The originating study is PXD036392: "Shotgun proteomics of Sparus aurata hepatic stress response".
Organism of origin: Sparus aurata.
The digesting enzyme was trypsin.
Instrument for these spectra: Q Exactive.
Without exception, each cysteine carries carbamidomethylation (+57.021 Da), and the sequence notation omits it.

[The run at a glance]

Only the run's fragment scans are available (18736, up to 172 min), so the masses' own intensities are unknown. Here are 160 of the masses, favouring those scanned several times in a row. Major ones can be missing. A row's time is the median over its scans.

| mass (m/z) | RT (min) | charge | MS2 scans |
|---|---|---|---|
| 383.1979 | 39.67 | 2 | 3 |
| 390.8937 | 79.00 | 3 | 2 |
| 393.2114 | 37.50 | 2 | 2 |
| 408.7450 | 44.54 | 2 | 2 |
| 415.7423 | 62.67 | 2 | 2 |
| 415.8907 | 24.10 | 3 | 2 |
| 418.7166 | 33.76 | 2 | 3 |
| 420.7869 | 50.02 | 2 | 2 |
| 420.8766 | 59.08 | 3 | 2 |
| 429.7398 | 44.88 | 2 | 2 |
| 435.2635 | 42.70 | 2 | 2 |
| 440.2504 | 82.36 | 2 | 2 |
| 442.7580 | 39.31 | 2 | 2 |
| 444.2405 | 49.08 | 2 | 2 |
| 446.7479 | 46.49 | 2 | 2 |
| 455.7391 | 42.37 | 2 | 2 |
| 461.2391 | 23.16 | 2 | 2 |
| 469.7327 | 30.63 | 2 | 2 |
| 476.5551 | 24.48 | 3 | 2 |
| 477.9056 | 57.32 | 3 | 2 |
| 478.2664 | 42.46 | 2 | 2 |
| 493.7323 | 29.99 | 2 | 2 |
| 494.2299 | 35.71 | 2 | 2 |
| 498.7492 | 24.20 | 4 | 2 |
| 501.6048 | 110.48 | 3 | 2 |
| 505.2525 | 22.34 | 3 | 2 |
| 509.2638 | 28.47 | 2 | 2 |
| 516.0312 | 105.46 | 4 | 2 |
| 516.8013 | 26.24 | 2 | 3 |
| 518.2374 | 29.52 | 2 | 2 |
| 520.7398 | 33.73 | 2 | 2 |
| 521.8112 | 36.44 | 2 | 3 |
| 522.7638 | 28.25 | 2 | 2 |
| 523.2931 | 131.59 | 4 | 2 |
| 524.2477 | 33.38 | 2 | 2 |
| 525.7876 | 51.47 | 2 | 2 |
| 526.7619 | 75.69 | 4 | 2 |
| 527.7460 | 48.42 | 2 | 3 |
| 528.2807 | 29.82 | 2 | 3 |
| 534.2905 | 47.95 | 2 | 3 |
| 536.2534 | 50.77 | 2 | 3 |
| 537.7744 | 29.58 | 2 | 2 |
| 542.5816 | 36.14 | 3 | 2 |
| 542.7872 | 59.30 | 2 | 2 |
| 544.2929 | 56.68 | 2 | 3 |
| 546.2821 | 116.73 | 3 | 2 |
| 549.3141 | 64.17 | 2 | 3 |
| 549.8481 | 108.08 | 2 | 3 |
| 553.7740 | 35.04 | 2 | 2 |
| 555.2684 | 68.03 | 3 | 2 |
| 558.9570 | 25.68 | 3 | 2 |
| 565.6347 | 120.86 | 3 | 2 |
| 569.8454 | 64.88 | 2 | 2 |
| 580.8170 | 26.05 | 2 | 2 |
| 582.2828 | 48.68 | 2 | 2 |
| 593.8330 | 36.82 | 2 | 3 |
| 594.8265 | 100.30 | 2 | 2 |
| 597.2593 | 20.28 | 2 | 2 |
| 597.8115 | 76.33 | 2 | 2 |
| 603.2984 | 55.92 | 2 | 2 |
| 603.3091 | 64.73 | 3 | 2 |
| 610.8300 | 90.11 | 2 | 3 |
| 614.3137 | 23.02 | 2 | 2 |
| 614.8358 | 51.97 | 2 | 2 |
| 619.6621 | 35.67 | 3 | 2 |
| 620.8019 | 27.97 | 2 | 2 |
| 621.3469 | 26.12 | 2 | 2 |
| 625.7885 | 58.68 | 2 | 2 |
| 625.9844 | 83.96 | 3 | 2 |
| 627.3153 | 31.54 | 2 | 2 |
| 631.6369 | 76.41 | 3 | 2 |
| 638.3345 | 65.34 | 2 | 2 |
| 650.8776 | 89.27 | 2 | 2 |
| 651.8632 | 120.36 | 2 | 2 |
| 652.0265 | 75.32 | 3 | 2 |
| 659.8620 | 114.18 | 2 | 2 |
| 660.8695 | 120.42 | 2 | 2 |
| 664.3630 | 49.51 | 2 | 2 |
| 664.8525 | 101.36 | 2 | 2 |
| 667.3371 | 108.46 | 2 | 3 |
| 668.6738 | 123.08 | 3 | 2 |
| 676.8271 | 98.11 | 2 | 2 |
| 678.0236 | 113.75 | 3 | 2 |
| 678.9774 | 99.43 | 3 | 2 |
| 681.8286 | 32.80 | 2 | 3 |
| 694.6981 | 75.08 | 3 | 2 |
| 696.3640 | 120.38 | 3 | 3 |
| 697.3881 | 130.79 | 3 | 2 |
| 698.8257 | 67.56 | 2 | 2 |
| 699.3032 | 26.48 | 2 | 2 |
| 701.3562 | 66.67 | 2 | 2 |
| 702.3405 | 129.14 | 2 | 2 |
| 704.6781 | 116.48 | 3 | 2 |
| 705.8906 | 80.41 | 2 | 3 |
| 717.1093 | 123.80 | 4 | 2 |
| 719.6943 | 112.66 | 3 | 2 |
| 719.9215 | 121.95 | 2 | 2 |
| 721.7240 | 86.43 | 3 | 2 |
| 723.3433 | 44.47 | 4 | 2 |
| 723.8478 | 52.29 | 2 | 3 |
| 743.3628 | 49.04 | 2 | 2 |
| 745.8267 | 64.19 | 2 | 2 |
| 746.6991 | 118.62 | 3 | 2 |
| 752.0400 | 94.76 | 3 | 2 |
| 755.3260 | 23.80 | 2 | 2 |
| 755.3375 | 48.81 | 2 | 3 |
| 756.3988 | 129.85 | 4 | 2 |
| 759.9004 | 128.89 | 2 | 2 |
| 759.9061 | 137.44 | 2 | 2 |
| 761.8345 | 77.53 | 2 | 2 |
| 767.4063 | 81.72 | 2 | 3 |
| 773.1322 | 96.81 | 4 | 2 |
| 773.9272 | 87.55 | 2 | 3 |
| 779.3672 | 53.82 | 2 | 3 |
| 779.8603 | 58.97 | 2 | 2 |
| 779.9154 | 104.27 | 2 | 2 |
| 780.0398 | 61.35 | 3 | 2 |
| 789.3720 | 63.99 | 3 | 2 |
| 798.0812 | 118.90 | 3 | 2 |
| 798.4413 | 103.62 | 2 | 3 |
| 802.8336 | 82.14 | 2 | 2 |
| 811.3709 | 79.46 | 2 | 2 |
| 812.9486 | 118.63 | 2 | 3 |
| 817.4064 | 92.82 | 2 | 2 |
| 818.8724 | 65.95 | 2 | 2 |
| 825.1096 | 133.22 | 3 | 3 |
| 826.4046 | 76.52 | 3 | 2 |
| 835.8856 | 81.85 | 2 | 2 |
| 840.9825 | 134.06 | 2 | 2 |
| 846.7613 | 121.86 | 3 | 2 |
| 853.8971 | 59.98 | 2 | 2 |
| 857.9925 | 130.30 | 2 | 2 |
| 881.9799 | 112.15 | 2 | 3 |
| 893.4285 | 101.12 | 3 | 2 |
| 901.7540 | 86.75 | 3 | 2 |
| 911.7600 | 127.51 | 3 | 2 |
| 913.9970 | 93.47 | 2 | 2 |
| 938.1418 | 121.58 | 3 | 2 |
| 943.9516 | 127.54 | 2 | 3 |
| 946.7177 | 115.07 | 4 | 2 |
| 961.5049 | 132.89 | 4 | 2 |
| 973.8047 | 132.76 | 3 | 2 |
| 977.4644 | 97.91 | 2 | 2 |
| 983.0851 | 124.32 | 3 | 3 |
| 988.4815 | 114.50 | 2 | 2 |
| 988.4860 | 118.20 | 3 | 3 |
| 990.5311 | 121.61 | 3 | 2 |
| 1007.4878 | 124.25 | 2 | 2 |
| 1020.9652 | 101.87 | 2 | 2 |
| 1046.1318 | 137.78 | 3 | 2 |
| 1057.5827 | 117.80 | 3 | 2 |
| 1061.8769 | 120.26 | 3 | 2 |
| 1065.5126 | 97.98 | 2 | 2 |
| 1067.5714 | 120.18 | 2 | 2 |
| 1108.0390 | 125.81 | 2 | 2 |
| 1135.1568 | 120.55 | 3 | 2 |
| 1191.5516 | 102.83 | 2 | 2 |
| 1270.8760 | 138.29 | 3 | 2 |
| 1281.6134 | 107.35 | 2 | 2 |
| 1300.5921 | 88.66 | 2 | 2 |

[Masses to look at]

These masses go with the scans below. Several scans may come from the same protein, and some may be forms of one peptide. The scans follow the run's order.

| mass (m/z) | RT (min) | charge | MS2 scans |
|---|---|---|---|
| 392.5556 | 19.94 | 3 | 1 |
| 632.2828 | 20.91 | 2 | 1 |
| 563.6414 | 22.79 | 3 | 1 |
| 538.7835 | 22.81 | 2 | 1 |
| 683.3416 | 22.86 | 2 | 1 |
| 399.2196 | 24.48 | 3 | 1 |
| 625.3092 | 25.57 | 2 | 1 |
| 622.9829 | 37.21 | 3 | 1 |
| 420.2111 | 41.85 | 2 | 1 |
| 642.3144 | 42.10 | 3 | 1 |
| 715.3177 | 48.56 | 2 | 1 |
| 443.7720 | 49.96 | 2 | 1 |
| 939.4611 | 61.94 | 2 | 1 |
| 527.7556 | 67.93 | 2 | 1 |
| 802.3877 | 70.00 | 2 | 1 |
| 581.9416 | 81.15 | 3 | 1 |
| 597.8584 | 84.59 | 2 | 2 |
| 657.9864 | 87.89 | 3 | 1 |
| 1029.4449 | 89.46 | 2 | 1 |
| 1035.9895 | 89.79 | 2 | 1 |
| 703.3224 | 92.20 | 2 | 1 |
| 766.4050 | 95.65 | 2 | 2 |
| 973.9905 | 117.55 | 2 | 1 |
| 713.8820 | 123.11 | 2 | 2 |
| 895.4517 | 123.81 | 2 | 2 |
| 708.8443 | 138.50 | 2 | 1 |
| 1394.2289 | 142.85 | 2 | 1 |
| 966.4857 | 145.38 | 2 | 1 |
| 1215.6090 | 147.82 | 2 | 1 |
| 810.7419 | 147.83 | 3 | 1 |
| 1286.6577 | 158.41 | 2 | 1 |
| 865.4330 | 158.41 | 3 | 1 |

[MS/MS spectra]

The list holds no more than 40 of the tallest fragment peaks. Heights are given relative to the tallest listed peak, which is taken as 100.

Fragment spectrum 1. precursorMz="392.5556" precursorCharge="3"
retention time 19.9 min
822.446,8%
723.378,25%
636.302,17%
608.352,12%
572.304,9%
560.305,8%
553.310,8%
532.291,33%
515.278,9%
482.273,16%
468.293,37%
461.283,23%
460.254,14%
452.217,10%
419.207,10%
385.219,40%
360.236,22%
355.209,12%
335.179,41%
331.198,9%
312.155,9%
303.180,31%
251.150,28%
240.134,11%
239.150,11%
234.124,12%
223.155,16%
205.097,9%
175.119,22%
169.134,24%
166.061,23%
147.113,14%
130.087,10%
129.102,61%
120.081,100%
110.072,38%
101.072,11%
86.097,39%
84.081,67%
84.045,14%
Peaks accounted for: 175.12 -> y1 | 360.24 -> y3 | 461.28 -> y4 | 608.35 -> y5 | 723.38 -> y6 | 822.45 -> y7 | 460.25 -> y8^2 | 515.28 -> y9-H2O^2 | 239.15 -> b2-H2O | 240.13 -> b2-NH3 | 120.08 -> b2-H2O^2 | 312.16 -> PVD internal | 84.05 -> immonium Q-NH3 | 84.08 -> immonium K-NH3 | 101.07 -> immonium Q
Peptide matches:
1. KQPVDFTGKR (prob. 99%)

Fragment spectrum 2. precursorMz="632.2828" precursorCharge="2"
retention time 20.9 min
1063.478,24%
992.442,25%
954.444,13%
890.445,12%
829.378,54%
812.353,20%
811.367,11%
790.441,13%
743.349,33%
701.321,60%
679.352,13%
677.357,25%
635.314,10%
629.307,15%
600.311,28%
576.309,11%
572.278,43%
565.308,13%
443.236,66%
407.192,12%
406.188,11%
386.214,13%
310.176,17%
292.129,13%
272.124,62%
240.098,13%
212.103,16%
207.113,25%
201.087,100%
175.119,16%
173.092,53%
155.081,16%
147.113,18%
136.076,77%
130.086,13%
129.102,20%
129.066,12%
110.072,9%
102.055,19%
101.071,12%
Peaks accounted for: 175.12 -> y1 | 386.21 -> y3 | 443.24 -> y4 | 572.28 -> y5 | 701.32 -> y6 | 829.38 -> y7 | 992.44 -> y8 | 1063.48 -> y9 | 201.09 -> b2 | 272.12 -> b3 | 811.37 -> y7-H2O | 812.35 -> y7-NH3 | 406.19 -> y7-H2O^2 | 173.09 -> a2 | 155.08 -> GP internal | 212.10 -> PN internal | 292.13 -> YQ internal | 101.07 -> immonium Q | 102.06 -> immonium E | 136.08 -> immonium Y
Peptide matches:
1. AEAYQEEGPNR (prob. 99%)
Likely co-fragmented peptide: RPM(ox)IDNPNYK/2 at m/z 632.31, with 147.11 -> y1 | 310.18 -> y2 | 629.31 -> b5 | 635.31 -> y5 | 743.35 -> b6 | 954.44 -> b8

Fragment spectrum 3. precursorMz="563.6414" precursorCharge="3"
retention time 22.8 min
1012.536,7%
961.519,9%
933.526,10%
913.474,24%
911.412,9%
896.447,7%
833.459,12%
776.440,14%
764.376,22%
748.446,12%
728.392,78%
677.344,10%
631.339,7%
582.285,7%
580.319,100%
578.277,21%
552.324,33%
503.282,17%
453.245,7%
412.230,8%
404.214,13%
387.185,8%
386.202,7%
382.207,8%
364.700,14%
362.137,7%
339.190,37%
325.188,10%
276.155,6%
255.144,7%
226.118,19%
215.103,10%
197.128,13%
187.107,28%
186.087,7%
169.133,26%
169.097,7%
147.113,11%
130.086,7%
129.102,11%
Peaks accounted for: 147.11 -> y1 | 276.16 -> y2 | 404.21 -> y3 | 503.28 -> y4 | 631.34 -> y5 | 728.39 -> y6 | 364.70 -> y6^2 | 913.47 -> y8 | 1012.54 -> y9 | 412.23 -> b4 | 255.14 -> b5^2 | 580.32 -> b6 | 339.19 -> b7^2 | 776.44 -> b8 | 833.46 -> b9 | 961.52 -> b10 | 129.10 -> y1-H2O | 130.09 -> y1-NH3 | 386.20 -> y3-H2O | 387.19 -> y3-NH3 | 896.45 -> y8-NH3 | 552.32 -> a6 | 748.45 -> a8 | 933.53 -> a10 | 169.10 -> PA internal | 169.13 -> PV-CO internal | 186.09 -> GQ internal | 197.13 -> PV internal | 226.12 -> QP internal | 325.19 -> PQV internal | 382.21 -> PVGQ internal | 453.25 -> QPQV internal | 582.29 -> PQVQE internal
Peptide matches:
1. GRPTPAPVGQPQVQEK (prob. 99%)

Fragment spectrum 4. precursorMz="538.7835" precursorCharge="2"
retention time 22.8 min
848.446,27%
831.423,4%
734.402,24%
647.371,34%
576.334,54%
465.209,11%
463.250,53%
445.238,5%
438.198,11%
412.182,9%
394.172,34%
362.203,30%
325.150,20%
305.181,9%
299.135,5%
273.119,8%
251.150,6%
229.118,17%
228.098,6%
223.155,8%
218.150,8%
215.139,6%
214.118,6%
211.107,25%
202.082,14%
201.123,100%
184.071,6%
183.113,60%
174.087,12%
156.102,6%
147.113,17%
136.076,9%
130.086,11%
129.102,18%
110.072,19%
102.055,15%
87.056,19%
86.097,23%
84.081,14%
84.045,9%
Peaks accounted for: 147.11 -> y1 | 218.15 -> y2 | 305.18 -> y3 | 362.20 -> y4 | 463.25 -> y5 | 576.33 -> y6 | 647.37 -> y7 | 734.40 -> y8 | 848.45 -> y9 | 229.12 -> b2 | 129.10 -> y1-H2O | 130.09 -> y1-NH3 | 445.24 -> y5-H2O | 831.42 -> y9-NH3 | 211.11 -> b2-H2O | 325.15 -> b3-H2O | 412.18 -> b4-H2O | 102.06 -> a1 | 201.12 -> a2 | 174.09 -> NS-CO internal | 184.07 -> NS-H2O internal | 202.08 -> NS internal | 214.12 -> VN internal | 215.14 -> LT internal | 273.12 -> NSA internal | 84.05 -> immonium E-H2O | 84.08 -> immonium K-NH3 | 86.10 -> immonium L/I | 87.06 -> immonium N
Peptide matches:
1. EVNSALTGSAK (prob. 99%)

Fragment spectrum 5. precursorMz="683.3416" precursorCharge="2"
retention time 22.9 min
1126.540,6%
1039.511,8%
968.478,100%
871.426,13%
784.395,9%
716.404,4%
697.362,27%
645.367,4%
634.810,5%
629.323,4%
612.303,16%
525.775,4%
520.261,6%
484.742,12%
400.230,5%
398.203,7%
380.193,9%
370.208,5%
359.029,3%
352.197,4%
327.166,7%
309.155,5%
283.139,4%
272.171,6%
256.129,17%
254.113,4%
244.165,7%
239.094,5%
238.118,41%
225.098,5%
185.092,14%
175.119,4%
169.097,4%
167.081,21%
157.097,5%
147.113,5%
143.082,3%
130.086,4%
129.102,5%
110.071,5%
Peaks accounted for: 175.12 -> y1 | 272.17 -> y2 | 400.23 -> y3 | 697.36 -> y6 | 784.40 -> y7 | 871.43 -> y8 | 968.48 -> y9 | 484.74 -> y9^2 | 1039.51 -> y10 | 520.26 -> y10^2 | 1126.54 -> y11 | 612.30 -> y12^2 | 143.08 -> b2 | 327.17 -> b4 | 398.20 -> b5 | 309.16 -> b4-H2O | 380.19 -> b5-H2O | 370.21 -> a5 | 157.10 -> PS-CO internal | 167.08 -> PS-H2O internal | 169.10 -> AP internal | 185.09 -> PS internal | 238.12 -> APS-H2O internal | 256.13 -> APS internal
Peptide matches:
1. AAPSAPSSPAEQPR (prob. 99%)

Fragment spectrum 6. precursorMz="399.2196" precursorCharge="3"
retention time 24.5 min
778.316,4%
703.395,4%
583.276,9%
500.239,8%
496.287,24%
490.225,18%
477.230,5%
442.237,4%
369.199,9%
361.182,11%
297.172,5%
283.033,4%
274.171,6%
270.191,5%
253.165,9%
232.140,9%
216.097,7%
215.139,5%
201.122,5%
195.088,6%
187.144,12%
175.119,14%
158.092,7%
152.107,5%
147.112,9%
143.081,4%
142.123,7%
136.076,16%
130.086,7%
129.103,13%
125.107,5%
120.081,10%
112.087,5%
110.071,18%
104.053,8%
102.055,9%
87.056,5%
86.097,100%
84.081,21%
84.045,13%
Peaks accounted for: 175.12 -> y1 | 361.18 -> y3 | 490.23 -> y4 | 270.19 -> b2 | 496.29 -> b4 | 297.17 -> b5^2 | 158.09 -> y1-NH3 | 253.17 -> b2-NH3 | 84.05 -> immonium E-H2O | 86.10 -> immonium L/I | 102.06 -> immonium E | 112.09 -> immonium R-NH3
Peptide matches:
1. IRPEPLEGER (prob. 99%)

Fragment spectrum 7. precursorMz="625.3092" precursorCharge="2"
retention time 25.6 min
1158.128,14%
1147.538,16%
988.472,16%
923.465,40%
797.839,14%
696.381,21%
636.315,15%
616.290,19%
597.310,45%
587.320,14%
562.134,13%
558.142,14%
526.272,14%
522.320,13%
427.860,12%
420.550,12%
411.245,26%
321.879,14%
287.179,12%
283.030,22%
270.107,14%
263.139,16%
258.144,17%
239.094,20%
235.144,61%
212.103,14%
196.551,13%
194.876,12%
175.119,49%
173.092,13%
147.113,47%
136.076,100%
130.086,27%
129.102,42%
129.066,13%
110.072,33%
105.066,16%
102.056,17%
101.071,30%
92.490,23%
Peaks accounted for: no ion series assigned
Peptide matches: none found

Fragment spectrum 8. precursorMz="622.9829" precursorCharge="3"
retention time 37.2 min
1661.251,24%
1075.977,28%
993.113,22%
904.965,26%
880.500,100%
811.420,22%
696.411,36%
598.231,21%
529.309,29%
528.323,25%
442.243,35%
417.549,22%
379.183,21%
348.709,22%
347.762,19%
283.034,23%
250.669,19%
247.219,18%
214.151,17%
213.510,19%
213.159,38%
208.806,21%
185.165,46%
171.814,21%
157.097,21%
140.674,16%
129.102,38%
Peaks accounted for: 528.32 -> y5 | 696.41 -> y7 | 348.71 -> y7^2 | 880.50 -> y9 | 213.16 -> b2 | 129.10 -> y1-H2O | 185.17 -> a2
Peptide matches:
1. VLMEEGAGAEPSPAGARPK (prob. 60%)

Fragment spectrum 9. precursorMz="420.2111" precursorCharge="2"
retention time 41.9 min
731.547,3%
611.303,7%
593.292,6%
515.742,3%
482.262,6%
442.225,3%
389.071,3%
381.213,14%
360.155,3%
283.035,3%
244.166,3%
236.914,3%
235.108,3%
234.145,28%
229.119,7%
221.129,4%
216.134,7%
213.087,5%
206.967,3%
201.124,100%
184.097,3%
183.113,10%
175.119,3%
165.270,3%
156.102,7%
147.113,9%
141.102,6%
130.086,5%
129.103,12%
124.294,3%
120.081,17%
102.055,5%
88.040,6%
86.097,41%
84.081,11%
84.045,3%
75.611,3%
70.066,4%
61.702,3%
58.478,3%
Peaks accounted for: 147.11 -> y1 | 234.15 -> y2 | 381.21 -> y3 | 482.26 -> y4 | 611.30 -> y5 | 229.12 -> b2 | 129.10 -> y1-H2O | 130.09 -> y1-NH3 | 216.13 -> y2-H2O | 593.29 -> y5-H2O | 88.04 -> a1 | 201.12 -> a2 | 235.11 -> FS internal | 84.05 -> immonium E-H2O | 84.08 -> immonium K-NH3 | 86.10 -> immonium L/I | 102.06 -> immonium E | 120.08 -> immonium F
Peptide matches:
1. DLETFSK (prob. 90%)

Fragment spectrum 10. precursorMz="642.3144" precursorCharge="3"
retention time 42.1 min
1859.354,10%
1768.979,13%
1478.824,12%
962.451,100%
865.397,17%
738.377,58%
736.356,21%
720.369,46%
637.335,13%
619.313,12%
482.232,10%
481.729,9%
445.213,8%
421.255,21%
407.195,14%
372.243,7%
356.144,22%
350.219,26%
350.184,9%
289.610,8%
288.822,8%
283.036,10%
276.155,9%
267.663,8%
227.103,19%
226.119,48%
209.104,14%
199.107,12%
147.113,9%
Peaks accounted for: 147.11 -> y1 | 276.16 -> y2 | 407.20 -> y3 | 736.36 -> y6 | 865.40 -> y7 | 962.45 -> y8 | 481.73 -> y8^2 | 350.22 -> b3 | 421.26 -> b4 | 637.34 -> b6 | 738.38 -> b7 | 720.37 -> b7-H2O | 199.11 -> TP internal | 209.10 -> HA internal | 226.12 -> PQ internal | 227.10 -> PE internal | 356.14 -> PEE internal | 482.23 -> y8^2 isotope
Peptide matches:
1. VLHASETPQPEETVMEK (prob. 99%)

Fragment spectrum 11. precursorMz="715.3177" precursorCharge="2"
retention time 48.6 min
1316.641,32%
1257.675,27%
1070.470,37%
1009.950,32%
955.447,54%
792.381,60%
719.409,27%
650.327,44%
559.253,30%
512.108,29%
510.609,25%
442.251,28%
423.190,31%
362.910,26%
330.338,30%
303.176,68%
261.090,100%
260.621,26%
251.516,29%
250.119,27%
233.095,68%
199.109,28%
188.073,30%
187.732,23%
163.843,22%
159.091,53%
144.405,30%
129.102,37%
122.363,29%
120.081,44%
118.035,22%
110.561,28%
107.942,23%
Peaks accounted for: 303.18 -> y2 | 792.38 -> y7 | 955.45 -> y8 | 1070.47 -> y9 | 261.09 -> b2 | 233.10 -> a2
Peptide matches:
1. MEVDYSSTVDQR (prob. 90%)

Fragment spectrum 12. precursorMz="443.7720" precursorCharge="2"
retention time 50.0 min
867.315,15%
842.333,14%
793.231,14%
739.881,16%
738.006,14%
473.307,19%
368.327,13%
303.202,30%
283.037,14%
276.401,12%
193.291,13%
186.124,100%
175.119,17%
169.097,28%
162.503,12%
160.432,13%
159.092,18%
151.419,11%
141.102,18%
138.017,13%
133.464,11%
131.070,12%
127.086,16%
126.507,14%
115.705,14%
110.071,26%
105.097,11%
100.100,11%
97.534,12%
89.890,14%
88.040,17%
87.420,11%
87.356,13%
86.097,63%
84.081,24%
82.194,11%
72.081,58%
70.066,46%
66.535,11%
Peaks accounted for: no ion series assigned
Peptide matches: unknown

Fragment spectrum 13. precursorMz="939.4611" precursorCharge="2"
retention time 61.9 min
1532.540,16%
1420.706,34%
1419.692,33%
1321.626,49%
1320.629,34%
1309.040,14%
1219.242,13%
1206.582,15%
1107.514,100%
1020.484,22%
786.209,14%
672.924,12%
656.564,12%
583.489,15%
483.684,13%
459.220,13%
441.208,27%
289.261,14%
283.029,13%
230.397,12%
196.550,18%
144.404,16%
Peaks accounted for: 1020.48 -> y9 | 1107.51 -> y10 | 1206.58 -> y11 | 1320.63 -> y12 | 1419.69 -> y13 | 459.22 -> b6 | 441.21 -> b6-H2O | 1321.63 -> y12 isotope | 1420.71 -> y13 isotope
Peptide matches:
1. GSGGSIVNVSSQASQCALR (prob. 90%)

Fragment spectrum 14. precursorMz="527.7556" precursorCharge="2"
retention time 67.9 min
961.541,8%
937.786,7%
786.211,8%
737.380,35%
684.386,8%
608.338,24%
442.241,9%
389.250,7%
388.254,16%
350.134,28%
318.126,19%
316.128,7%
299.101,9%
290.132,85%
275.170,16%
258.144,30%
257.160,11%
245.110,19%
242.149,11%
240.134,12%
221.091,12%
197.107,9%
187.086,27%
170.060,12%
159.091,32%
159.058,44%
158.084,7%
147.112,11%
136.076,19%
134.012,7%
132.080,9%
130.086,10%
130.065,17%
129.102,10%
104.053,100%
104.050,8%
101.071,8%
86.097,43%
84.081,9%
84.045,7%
Peaks accounted for: 147.11 -> y1 | 275.17 -> y2 | 388.25 -> y3 | 608.34 -> y5 | 737.38 -> y6 | 318.13 -> b2 | 129.10 -> y1-H2O | 130.09 -> y1-NH3 | 257.16 -> y2-H2O | 258.14 -> y2-NH3 | 290.13 -> a2 | 221.09 -> GY internal | 242.15 -> LQ internal | 316.13 -> WE internal | 350.13 -> EGY internal | 84.05 -> immonium E-H2O | 84.08 -> immonium K-NH3 | 86.10 -> immonium L/I | 101.07 -> immonium Q | 104.05 -> immonium M | 136.08 -> immonium Y | 159.09 -> immonium W
Peptide matches:
1. MWEGYLQK (prob. 98%)

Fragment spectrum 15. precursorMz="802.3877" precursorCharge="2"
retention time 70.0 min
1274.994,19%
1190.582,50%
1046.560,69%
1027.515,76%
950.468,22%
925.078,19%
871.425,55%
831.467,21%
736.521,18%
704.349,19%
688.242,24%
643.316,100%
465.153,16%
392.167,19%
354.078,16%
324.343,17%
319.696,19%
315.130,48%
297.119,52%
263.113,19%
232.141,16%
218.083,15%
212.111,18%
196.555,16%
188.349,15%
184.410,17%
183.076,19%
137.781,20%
Peaks accounted for: 232.14 -> y2 | 643.32 -> y6 | 871.43 -> y8 | 1027.52 -> y10 | 1190.58 -> y11 | 315.13 -> b3 | 183.08 -> b2-H2O | 297.12 -> b3-H2O
Peptide matches:
1. EANVYGVEVPGQEGR (prob. 90%)

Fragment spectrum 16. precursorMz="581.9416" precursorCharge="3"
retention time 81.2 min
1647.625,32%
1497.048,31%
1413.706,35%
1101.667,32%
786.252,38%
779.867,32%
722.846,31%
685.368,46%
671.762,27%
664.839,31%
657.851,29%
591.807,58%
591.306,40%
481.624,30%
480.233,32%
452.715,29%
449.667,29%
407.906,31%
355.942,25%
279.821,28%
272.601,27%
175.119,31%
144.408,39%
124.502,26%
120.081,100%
Peaks accounted for: 175.12 -> y1 | 685.37 -> y5 | 591.31 -> y10^2 | 664.84 -> y11^2 | 779.87 -> y13^2 | 120.08 -> immonium F
Peptide matches:
1. QGDDFAGRPDLYSFR (prob. 90%)

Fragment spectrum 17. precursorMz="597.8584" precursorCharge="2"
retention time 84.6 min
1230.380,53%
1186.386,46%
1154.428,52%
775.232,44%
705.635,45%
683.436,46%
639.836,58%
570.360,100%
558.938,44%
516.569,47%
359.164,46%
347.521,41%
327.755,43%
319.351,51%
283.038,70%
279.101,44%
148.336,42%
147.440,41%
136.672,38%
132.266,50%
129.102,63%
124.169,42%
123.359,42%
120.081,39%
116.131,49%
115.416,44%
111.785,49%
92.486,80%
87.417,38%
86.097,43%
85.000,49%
Peaks accounted for: 570.36 -> y5 | 683.44 -> y6 | 129.10 -> y1-H2O | 86.10 -> immonium L/I
Peptide matches:
1. VPSDLLPVQVK (prob. 60%)

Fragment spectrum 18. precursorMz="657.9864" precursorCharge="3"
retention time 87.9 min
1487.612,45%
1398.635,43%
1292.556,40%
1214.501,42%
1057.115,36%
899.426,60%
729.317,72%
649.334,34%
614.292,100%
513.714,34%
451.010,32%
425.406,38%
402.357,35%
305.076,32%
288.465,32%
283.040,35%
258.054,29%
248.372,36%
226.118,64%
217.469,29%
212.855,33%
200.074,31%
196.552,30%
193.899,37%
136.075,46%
Peaks accounted for: 614.29 -> y4 | 729.32 -> y5 | 899.43 -> y7 | 1292.56 -> y10 | 136.08 -> immonium Y
Peptide matches:
1. LPQNVKDDYGLDFYER (prob. 90%)

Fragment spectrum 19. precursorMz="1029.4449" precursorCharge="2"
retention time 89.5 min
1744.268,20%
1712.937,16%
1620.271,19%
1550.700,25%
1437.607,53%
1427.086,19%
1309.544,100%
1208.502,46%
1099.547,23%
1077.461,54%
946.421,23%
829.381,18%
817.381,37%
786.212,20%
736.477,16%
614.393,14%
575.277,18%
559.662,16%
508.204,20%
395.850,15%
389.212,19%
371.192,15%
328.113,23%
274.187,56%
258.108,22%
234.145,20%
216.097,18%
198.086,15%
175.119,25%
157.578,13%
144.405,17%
Peaks accounted for: 175.12 -> y1 | 274.19 -> y2 | 389.21 -> y3 | 575.28 -> y5 | 817.38 -> y7 | 946.42 -> y8 | 1077.46 -> y9 | 1208.50 -> y10 | 1309.54 -> y11 | 1437.61 -> y12 | 1550.70 -> y13 | 508.20 -> b4 | 198.09 -> SQ-H2O internal | 216.10 -> SQ internal | 258.11 -> QE internal | 371.19 -> QEL internal
Peptide matches:
1. YSQELQTMMEQNADDVR (prob. 99%)

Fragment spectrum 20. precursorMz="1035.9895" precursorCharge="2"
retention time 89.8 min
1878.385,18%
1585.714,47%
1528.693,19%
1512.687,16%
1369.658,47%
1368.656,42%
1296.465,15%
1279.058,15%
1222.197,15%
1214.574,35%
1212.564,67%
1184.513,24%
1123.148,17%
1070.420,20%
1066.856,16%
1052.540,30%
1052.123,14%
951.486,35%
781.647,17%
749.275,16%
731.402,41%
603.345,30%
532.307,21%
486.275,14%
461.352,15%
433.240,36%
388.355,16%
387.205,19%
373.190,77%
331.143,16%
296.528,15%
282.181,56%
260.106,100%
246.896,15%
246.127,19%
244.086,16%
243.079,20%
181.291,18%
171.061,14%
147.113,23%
Peaks accounted for: 147.11 -> y1 | 433.24 -> y4 | 532.31 -> y5 | 603.35 -> y6 | 731.40 -> y8 | 951.49 -> y10 | 1052.54 -> y11 | 1212.56 -> y12 | 1368.66 -> y14 | 1528.69 -> y15 | 1585.71 -> y16 | 260.11 -> b2 | 373.19 -> b3 | 486.28 -> b4 | 331.14 -> LGC internal | 387.21 -> CLL internal | 1369.66 -> y14 isotope
Peptide matches:
1. VCLLGCGVCTGYGAAVNTAK (prob. 99%)

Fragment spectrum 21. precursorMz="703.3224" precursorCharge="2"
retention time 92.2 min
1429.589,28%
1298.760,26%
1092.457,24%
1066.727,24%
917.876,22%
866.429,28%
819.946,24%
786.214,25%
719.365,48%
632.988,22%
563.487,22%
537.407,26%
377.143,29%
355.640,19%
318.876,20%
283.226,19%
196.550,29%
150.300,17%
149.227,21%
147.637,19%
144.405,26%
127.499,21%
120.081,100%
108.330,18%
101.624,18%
Peaks accounted for: 719.37 -> y6 | 866.43 -> y7 | 377.14 -> b3 | 120.08 -> immonium F
Peptide matches:
1. FNDYFTDLNTR (prob. 90%)

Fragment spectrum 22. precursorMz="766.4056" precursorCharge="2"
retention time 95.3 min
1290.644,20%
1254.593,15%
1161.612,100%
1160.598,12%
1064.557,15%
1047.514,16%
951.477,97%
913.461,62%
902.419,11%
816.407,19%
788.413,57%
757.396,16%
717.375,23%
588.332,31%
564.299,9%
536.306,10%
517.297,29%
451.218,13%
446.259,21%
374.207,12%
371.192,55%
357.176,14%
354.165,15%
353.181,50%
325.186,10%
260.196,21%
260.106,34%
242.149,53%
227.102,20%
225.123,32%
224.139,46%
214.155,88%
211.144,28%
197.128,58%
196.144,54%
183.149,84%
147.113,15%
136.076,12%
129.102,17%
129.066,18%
Peaks accounted for: 147.11 -> y1 | 260.20 -> y2 | 446.26 -> y4 | 517.30 -> y5 | 588.33 -> y6 | 717.38 -> y7 | 788.41 -> y8 | 951.48 -> y9 | 1064.56 -> y10 | 1161.61 -> y11 | 1290.64 -> y12 | 242.15 -> b2 | 371.19 -> b3 | 129.10 -> y1-H2O | 224.14 -> b2-H2O | 225.12 -> b2-NH3 | 353.18 -> b3-H2O | 354.17 -> b3-NH3 | 451.22 -> b4-NH3 | 564.30 -> b5-NH3 | 1254.59 -> b12-H2O | 214.16 -> a2 | 757.40 -> p-H2O^2 | 129.07 -> AG internal | 183.15 -> PI-CO internal | 211.14 -> PI internal | 227.10 -> EP internal | 374.21 -> PIY internal | 136.08 -> immonium Y
Peptide matches:
1. QLEPIYAEAAGELK (prob. 99%)

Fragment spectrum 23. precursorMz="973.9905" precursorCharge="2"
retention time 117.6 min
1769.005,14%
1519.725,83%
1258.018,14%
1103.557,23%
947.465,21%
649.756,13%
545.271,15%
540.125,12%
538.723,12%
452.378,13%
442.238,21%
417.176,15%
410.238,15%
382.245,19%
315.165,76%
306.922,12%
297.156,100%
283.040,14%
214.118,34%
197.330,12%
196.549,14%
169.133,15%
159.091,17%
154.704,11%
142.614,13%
Peaks accounted for: 947.47 -> y9 | 1103.56 -> y11 | 1519.73 -> y15 | 214.12 -> b2 | 315.17 -> b3 | 297.16 -> b3-H2O | 410.24 -> b4-H2O | 417.18 -> PGFD internal
Peptide matches:
1. VNTIPGFDGVVETADDAVK (prob. 90%)

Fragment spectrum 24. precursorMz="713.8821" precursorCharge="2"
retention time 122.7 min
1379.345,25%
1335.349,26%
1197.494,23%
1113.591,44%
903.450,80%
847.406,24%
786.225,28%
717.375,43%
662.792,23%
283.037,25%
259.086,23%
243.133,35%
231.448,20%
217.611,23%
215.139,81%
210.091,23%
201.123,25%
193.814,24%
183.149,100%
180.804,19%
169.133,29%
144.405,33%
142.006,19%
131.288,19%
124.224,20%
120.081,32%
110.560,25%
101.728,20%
Peaks accounted for: 717.38 -> y6 | 903.45 -> y7 | 1113.59 -> y9 | 243.13 -> b2 | 215.14 -> a2
Peptide matches:
1. ELAPIWEQLAEK (prob. 90%)

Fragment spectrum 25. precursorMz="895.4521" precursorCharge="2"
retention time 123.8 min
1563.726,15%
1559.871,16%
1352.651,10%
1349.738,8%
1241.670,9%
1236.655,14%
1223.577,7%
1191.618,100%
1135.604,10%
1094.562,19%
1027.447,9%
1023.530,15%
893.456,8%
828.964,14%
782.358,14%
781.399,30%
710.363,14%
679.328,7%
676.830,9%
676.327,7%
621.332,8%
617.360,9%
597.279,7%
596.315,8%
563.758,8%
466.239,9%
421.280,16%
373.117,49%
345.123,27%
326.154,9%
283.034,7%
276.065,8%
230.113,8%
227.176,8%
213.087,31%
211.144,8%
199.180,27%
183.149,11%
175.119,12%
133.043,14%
Peaks accounted for: 175.12 -> y1 | 466.24 -> y3 | 597.28 -> y4 | 710.36 -> y5 | 781.40 -> y6 | 1023.53 -> y8 | 1094.56 -> y9 | 1191.62 -> y10 | 596.32 -> y10^2 | 676.33 -> y11^2 | 1563.73 -> y13 | 782.36 -> y13^2 | 227.18 -> b2 | 199.18 -> a2 | 183.15 -> IP-CO internal | 211.14 -> IP internal | 213.09 -> PD internal | 276.07 -> DC internal | 373.12 -> PDC internal | 133.04 -> immonium C(cam) | 676.83 -> y11^2 isotope
Peptide matches:
1. LIPDCPAELALMYQR (prob. 99%)

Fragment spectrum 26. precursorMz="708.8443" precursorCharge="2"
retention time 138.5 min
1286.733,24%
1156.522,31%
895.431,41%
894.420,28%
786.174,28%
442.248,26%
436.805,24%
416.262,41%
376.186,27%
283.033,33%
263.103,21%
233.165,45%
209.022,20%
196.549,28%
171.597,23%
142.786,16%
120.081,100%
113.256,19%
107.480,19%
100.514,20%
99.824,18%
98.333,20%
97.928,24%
Peaks accounted for: 416.26 -> y3 | 894.42 -> y7 | 1156.52 -> y9 | 376.19 -> b3 | 233.17 -> a2 | 263.10 -> FD internal | 120.08 -> immonium F
Peptide matches:
1. LFDFTDFDIQR (prob. 90%)

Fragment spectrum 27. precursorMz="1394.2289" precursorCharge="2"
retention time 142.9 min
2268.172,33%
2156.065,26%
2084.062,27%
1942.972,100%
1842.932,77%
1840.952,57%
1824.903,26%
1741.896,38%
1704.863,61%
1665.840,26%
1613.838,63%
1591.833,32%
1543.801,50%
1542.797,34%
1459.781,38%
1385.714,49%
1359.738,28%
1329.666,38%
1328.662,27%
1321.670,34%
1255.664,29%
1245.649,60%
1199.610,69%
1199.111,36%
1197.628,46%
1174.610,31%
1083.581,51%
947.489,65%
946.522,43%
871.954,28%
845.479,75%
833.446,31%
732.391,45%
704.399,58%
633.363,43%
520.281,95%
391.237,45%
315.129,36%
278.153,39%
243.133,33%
Peaks accounted for: 278.15 -> y2 | 391.24 -> y3 | 520.28 -> y4 | 633.36 -> y5 | 704.40 -> y6 | 833.45 -> y7 | 947.49 -> y8 | 1174.61 -> y10 | 1245.65 -> y11 | 1459.78 -> y13 | 1704.86 -> y15 | 1942.97 -> y17 | 732.39 -> b6 | 845.48 -> b7 | 946.52 -> b8 | 1083.58 -> b9 | 1197.63 -> b10 | 1328.66 -> b11 | 1542.80 -> b13 | 1613.84 -> b14 | 1741.90 -> b15 | 1840.95 -> b16 | 2084.06 -> b18 | 2268.17 -> b20 | 1199.11 -> b21^2 | 1255.66 -> b22^2 | 1824.90 -> y16-NH3 | 1385.71 -> p-NH3^2 | 243.13 -> IE internal | 315.13 -> NEA internal | 1199.61 -> b21^2 isotope | 1329.67 -> b11 isotope | 1543.80 -> b13 isotope
Peptide matches:
1. VKLDEFITHNMTLAQVNEAIELMK (prob. 98%)

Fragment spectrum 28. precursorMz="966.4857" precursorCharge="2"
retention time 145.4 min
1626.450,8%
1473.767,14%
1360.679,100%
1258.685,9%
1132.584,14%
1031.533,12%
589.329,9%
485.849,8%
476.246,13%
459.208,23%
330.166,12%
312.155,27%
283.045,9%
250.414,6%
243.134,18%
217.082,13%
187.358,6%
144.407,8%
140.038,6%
Peaks accounted for: 476.25 -> y4 | 589.33 -> y5 | 1031.53 -> y9 | 1132.58 -> y10 | 1360.68 -> y12 | 1473.77 -> y13 | 217.08 -> b2 | 330.17 -> b3 | 459.21 -> b4 | 312.16 -> b3-H2O | 243.13 -> LE internal
Peptide matches:
1. DTLELPMTAEELLAETR (prob. 99%)

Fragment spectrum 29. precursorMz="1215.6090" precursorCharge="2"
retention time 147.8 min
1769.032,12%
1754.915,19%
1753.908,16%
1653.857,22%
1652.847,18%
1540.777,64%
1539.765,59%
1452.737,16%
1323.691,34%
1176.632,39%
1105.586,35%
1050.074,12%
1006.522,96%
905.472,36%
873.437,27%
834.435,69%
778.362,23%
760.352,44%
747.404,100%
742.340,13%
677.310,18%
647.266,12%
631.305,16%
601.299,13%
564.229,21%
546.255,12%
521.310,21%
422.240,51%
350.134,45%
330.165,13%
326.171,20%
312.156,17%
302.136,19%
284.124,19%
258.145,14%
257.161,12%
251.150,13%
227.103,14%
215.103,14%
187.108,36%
Peaks accounted for: 422.24 -> y3 | 521.31 -> y4 | 747.40 -> y6 | 834.44 -> y7 | 905.47 -> y8 | 1006.52 -> y9 | 1105.59 -> y10 | 1176.63 -> y11 | 1323.69 -> y12 | 1452.74 -> y13 | 1539.77 -> y14 | 1652.85 -> y15 | 1753.91 -> y16 | 215.10 -> b2 | 302.14 -> b3 | 564.23 -> b5 | 677.31 -> b6 | 778.36 -> b7 | 257.16 -> y2-H2O | 258.15 -> y2-NH3 | 284.12 -> b3-H2O | 760.35 -> b7-H2O | 873.44 -> b8-H2O | 187.11 -> a2 | 227.10 -> PE internal | 312.16 -> DLT-H2O internal | 326.17 -> PEV internal | 330.17 -> DLT internal | 350.13 -> SFD internal | 601.30 -> PEVFQ internal | 1540.78 -> y14 isotope | 1653.86 -> y15 isotope | 1754.92 -> y16 isotope
Peptide matches:
1. DVSFDLTISEFAVTASPEVFQK (prob. 99%)

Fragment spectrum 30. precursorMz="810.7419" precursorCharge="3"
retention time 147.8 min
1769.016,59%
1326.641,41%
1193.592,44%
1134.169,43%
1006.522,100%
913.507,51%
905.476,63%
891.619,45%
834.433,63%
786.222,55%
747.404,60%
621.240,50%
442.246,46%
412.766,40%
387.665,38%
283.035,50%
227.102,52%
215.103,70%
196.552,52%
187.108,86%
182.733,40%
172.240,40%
The same neutral mass as scan 29, in a different charge state and at about the same time. The peaks in common include that scan's b2, y6, y7, y8 and y9.
Peaks accounted for: 747.40 -> y6 | 834.43 -> y7 | 905.48 -> y8 | 1006.52 -> y9 | 215.10 -> b2 | 187.11 -> a2
Peptide matches:
1. DVSFDLTISEFAVTASPEVFQK (prob. 60%)

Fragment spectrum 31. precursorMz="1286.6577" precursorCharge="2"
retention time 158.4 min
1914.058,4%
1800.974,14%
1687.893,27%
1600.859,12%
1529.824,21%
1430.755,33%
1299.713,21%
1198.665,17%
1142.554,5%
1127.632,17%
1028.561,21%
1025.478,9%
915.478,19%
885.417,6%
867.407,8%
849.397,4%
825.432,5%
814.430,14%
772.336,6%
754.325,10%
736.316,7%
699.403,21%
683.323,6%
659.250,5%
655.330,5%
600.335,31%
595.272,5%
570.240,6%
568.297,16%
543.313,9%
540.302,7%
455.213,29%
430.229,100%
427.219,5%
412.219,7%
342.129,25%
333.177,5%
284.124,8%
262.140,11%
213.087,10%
Peaks accounted for: 262.14 -> y2 | 333.18 -> y3 | 430.23 -> y4 | 543.31 -> y5 | 600.34 -> y6 | 699.40 -> y7 | 814.43 -> y8 | 915.48 -> y9 | 1028.56 -> y10 | 1127.63 -> y11 | 1198.67 -> y12 | 1299.71 -> y13 | 1430.76 -> y14 | 1529.82 -> y15 | 1600.86 -> y16 | 1687.89 -> y17 | 1800.97 -> y18 | 1914.06 -> y19 | 659.25 -> b6 | 772.34 -> b7 | 885.42 -> b8 | 1142.55 -> b11 | 412.22 -> y4-H2O | 754.33 -> b7-H2O | 867.41 -> b8-H2O | 1025.48 -> b10-H2O | 213.09 -> PD internal | 284.12 -> PAD internal | 342.13 -> PDE internal | 455.21 -> PDEL internal | 568.30 -> PDELL internal | 655.33 -> PDELLS internal
Peptide matches:
1. DTTPDELLSAVMTAVLTDVGLPADK (prob. 99%)

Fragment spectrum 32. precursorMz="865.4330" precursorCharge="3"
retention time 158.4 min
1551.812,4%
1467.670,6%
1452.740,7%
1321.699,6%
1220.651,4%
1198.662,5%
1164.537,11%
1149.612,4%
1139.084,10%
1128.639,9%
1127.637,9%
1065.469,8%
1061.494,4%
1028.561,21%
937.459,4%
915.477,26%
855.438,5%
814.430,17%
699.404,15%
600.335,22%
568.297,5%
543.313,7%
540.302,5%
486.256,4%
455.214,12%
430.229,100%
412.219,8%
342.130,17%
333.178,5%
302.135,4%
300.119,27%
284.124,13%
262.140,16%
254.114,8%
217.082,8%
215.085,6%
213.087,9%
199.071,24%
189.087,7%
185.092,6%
Peaks accounted for: no ion series assigned
Peptide matches: not identified

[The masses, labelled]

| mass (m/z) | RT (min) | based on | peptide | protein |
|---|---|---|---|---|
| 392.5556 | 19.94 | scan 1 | KQPVDFTGKR | Protein disulfide-isomerase (A0A671XF93) |
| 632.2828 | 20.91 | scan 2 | AEAYQEEGPNR | ACOT11 |
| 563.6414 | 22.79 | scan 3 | GRPTPAPVGQPQVQEK | fgb |
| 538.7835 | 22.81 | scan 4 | EVNSALTGSAK | uba1 |
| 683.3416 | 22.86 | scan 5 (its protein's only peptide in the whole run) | AAPSAPSSPAEQPR | MYLK (rests on one peptide) |
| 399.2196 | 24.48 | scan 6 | IRPEPLEGER | ACOT11 |
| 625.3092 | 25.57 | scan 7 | not assigned | - |
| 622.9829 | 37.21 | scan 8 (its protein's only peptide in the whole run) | VLMEEGAGAEPSPAGARPK (uncertain) | SCFD1, if the peptide is right (rests on one peptide) |
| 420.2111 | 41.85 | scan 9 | DLETFSK | Protein disulfide-isomerase (A0A671XF93) |
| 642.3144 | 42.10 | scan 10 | VLHASETPQPEETVMEK | cnp |
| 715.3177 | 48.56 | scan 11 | MEVDYSSTVDQR | PSMD12 |
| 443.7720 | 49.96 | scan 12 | not assigned | - |
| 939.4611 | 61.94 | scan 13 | GSGGSIVNVSSQASQCALR | DCXR |
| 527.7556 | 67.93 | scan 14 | MWEGYLQK | a variant or close relative of Glutathione S-transferase rho (A0A671U158) |
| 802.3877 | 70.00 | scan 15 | EANVYGVEVPGQEGR | long-chain-fatty-acid--CoA ligase (A0A671VXI1) |
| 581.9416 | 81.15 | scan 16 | QGDDFAGRPDLYSFR | cyp1a1 |
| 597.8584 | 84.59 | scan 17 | VPSDLLPVQVK (uncertain) | PLXNB2, if the peptide is right |
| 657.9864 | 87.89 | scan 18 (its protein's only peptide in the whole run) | LPQNVKDDYGLDFYER | DHRS9 (rests on one peptide) |
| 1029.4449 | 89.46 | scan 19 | YSQELQTMMEQNADDVR | Apolipoprotein Ea (A0A671Z2J6) |
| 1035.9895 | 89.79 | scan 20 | VCLLGCGVCTGYGAAVNTAK | Alcohol dehydrogenase 1 (A0A671WN04) |
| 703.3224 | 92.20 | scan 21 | FNDYFTDLNTR | Apolipoprotein Ea (A0A671Z2J6) |
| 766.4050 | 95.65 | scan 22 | QLEPIYAEAAGELK | Protein disulfide-isomerase (A0A671XF93) |
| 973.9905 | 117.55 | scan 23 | VNTIPGFDGVVETADDAVK | PCCA |
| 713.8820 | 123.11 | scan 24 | ELAPIWEQLAEK | Protein disulfide-isomerase (A0A671XF93) |
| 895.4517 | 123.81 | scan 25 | LIPDCPAELALMYQR | a variant or close relative of Glutathione S-transferase rho (A0A671U158) |
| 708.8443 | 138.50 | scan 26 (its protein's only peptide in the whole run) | LFDFTDFDIQR | EPHX1 (rests on one peptide) |
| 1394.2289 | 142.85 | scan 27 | VKLDEFITHNMTLAQVNEAIELMK | Alcohol dehydrogenase 1 (A0A671WN04) |
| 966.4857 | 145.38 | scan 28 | DTLELPMTAEELLAETR | PUDP |
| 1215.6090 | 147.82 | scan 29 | DVSFDLTISEFAVTASPEVFQK | Protein disulfide-isomerase (A0A671XF93) |
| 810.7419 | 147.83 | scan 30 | DVSFDLTISEFAVTASPEVFQK (uncertain) | Protein disulfide-isomerase (A0A671XF93), if the peptide is right |
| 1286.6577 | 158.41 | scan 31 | DTTPDELLSAVMTAVLTDVGLPADK | ACAA1 |
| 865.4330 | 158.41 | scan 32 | not assigned | - |

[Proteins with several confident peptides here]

- Scans 1, 9, 22, 24 and 29: 5 peptides of Protein disulfide-isomerase (LOC115582785, A0A671XF93). These scans cover residues 105-118, 158-167, 221-242, 450-461 and 509-515 of its 604 residues. Scan 30 may belong here too.
- Scans 2 and 6: 2 peptides of Acyl-coenzyme A thioesterase 11 (ACOT11, A0A671XTR2). These scans cover residues 293-303 and 327-336 of its 623 residues.
- Scans 14 and 25: 2 peptides of Glutathione S-transferase rho (LOC115579343, A0A671U158) or of its close relatives.
- Scans 19 and 21: 2 peptides of Apolipoprotein Ea (A0A671Z2J6). These scans cover residues 36-46 and 121-137 of its 246 residues.
- Scans 20 and 27: 2 peptides of Alcohol dehydrogenase 1 (LOC115566466, A0A671WN04). These scans cover residues 171-190 and 341-364 of its 398 residues.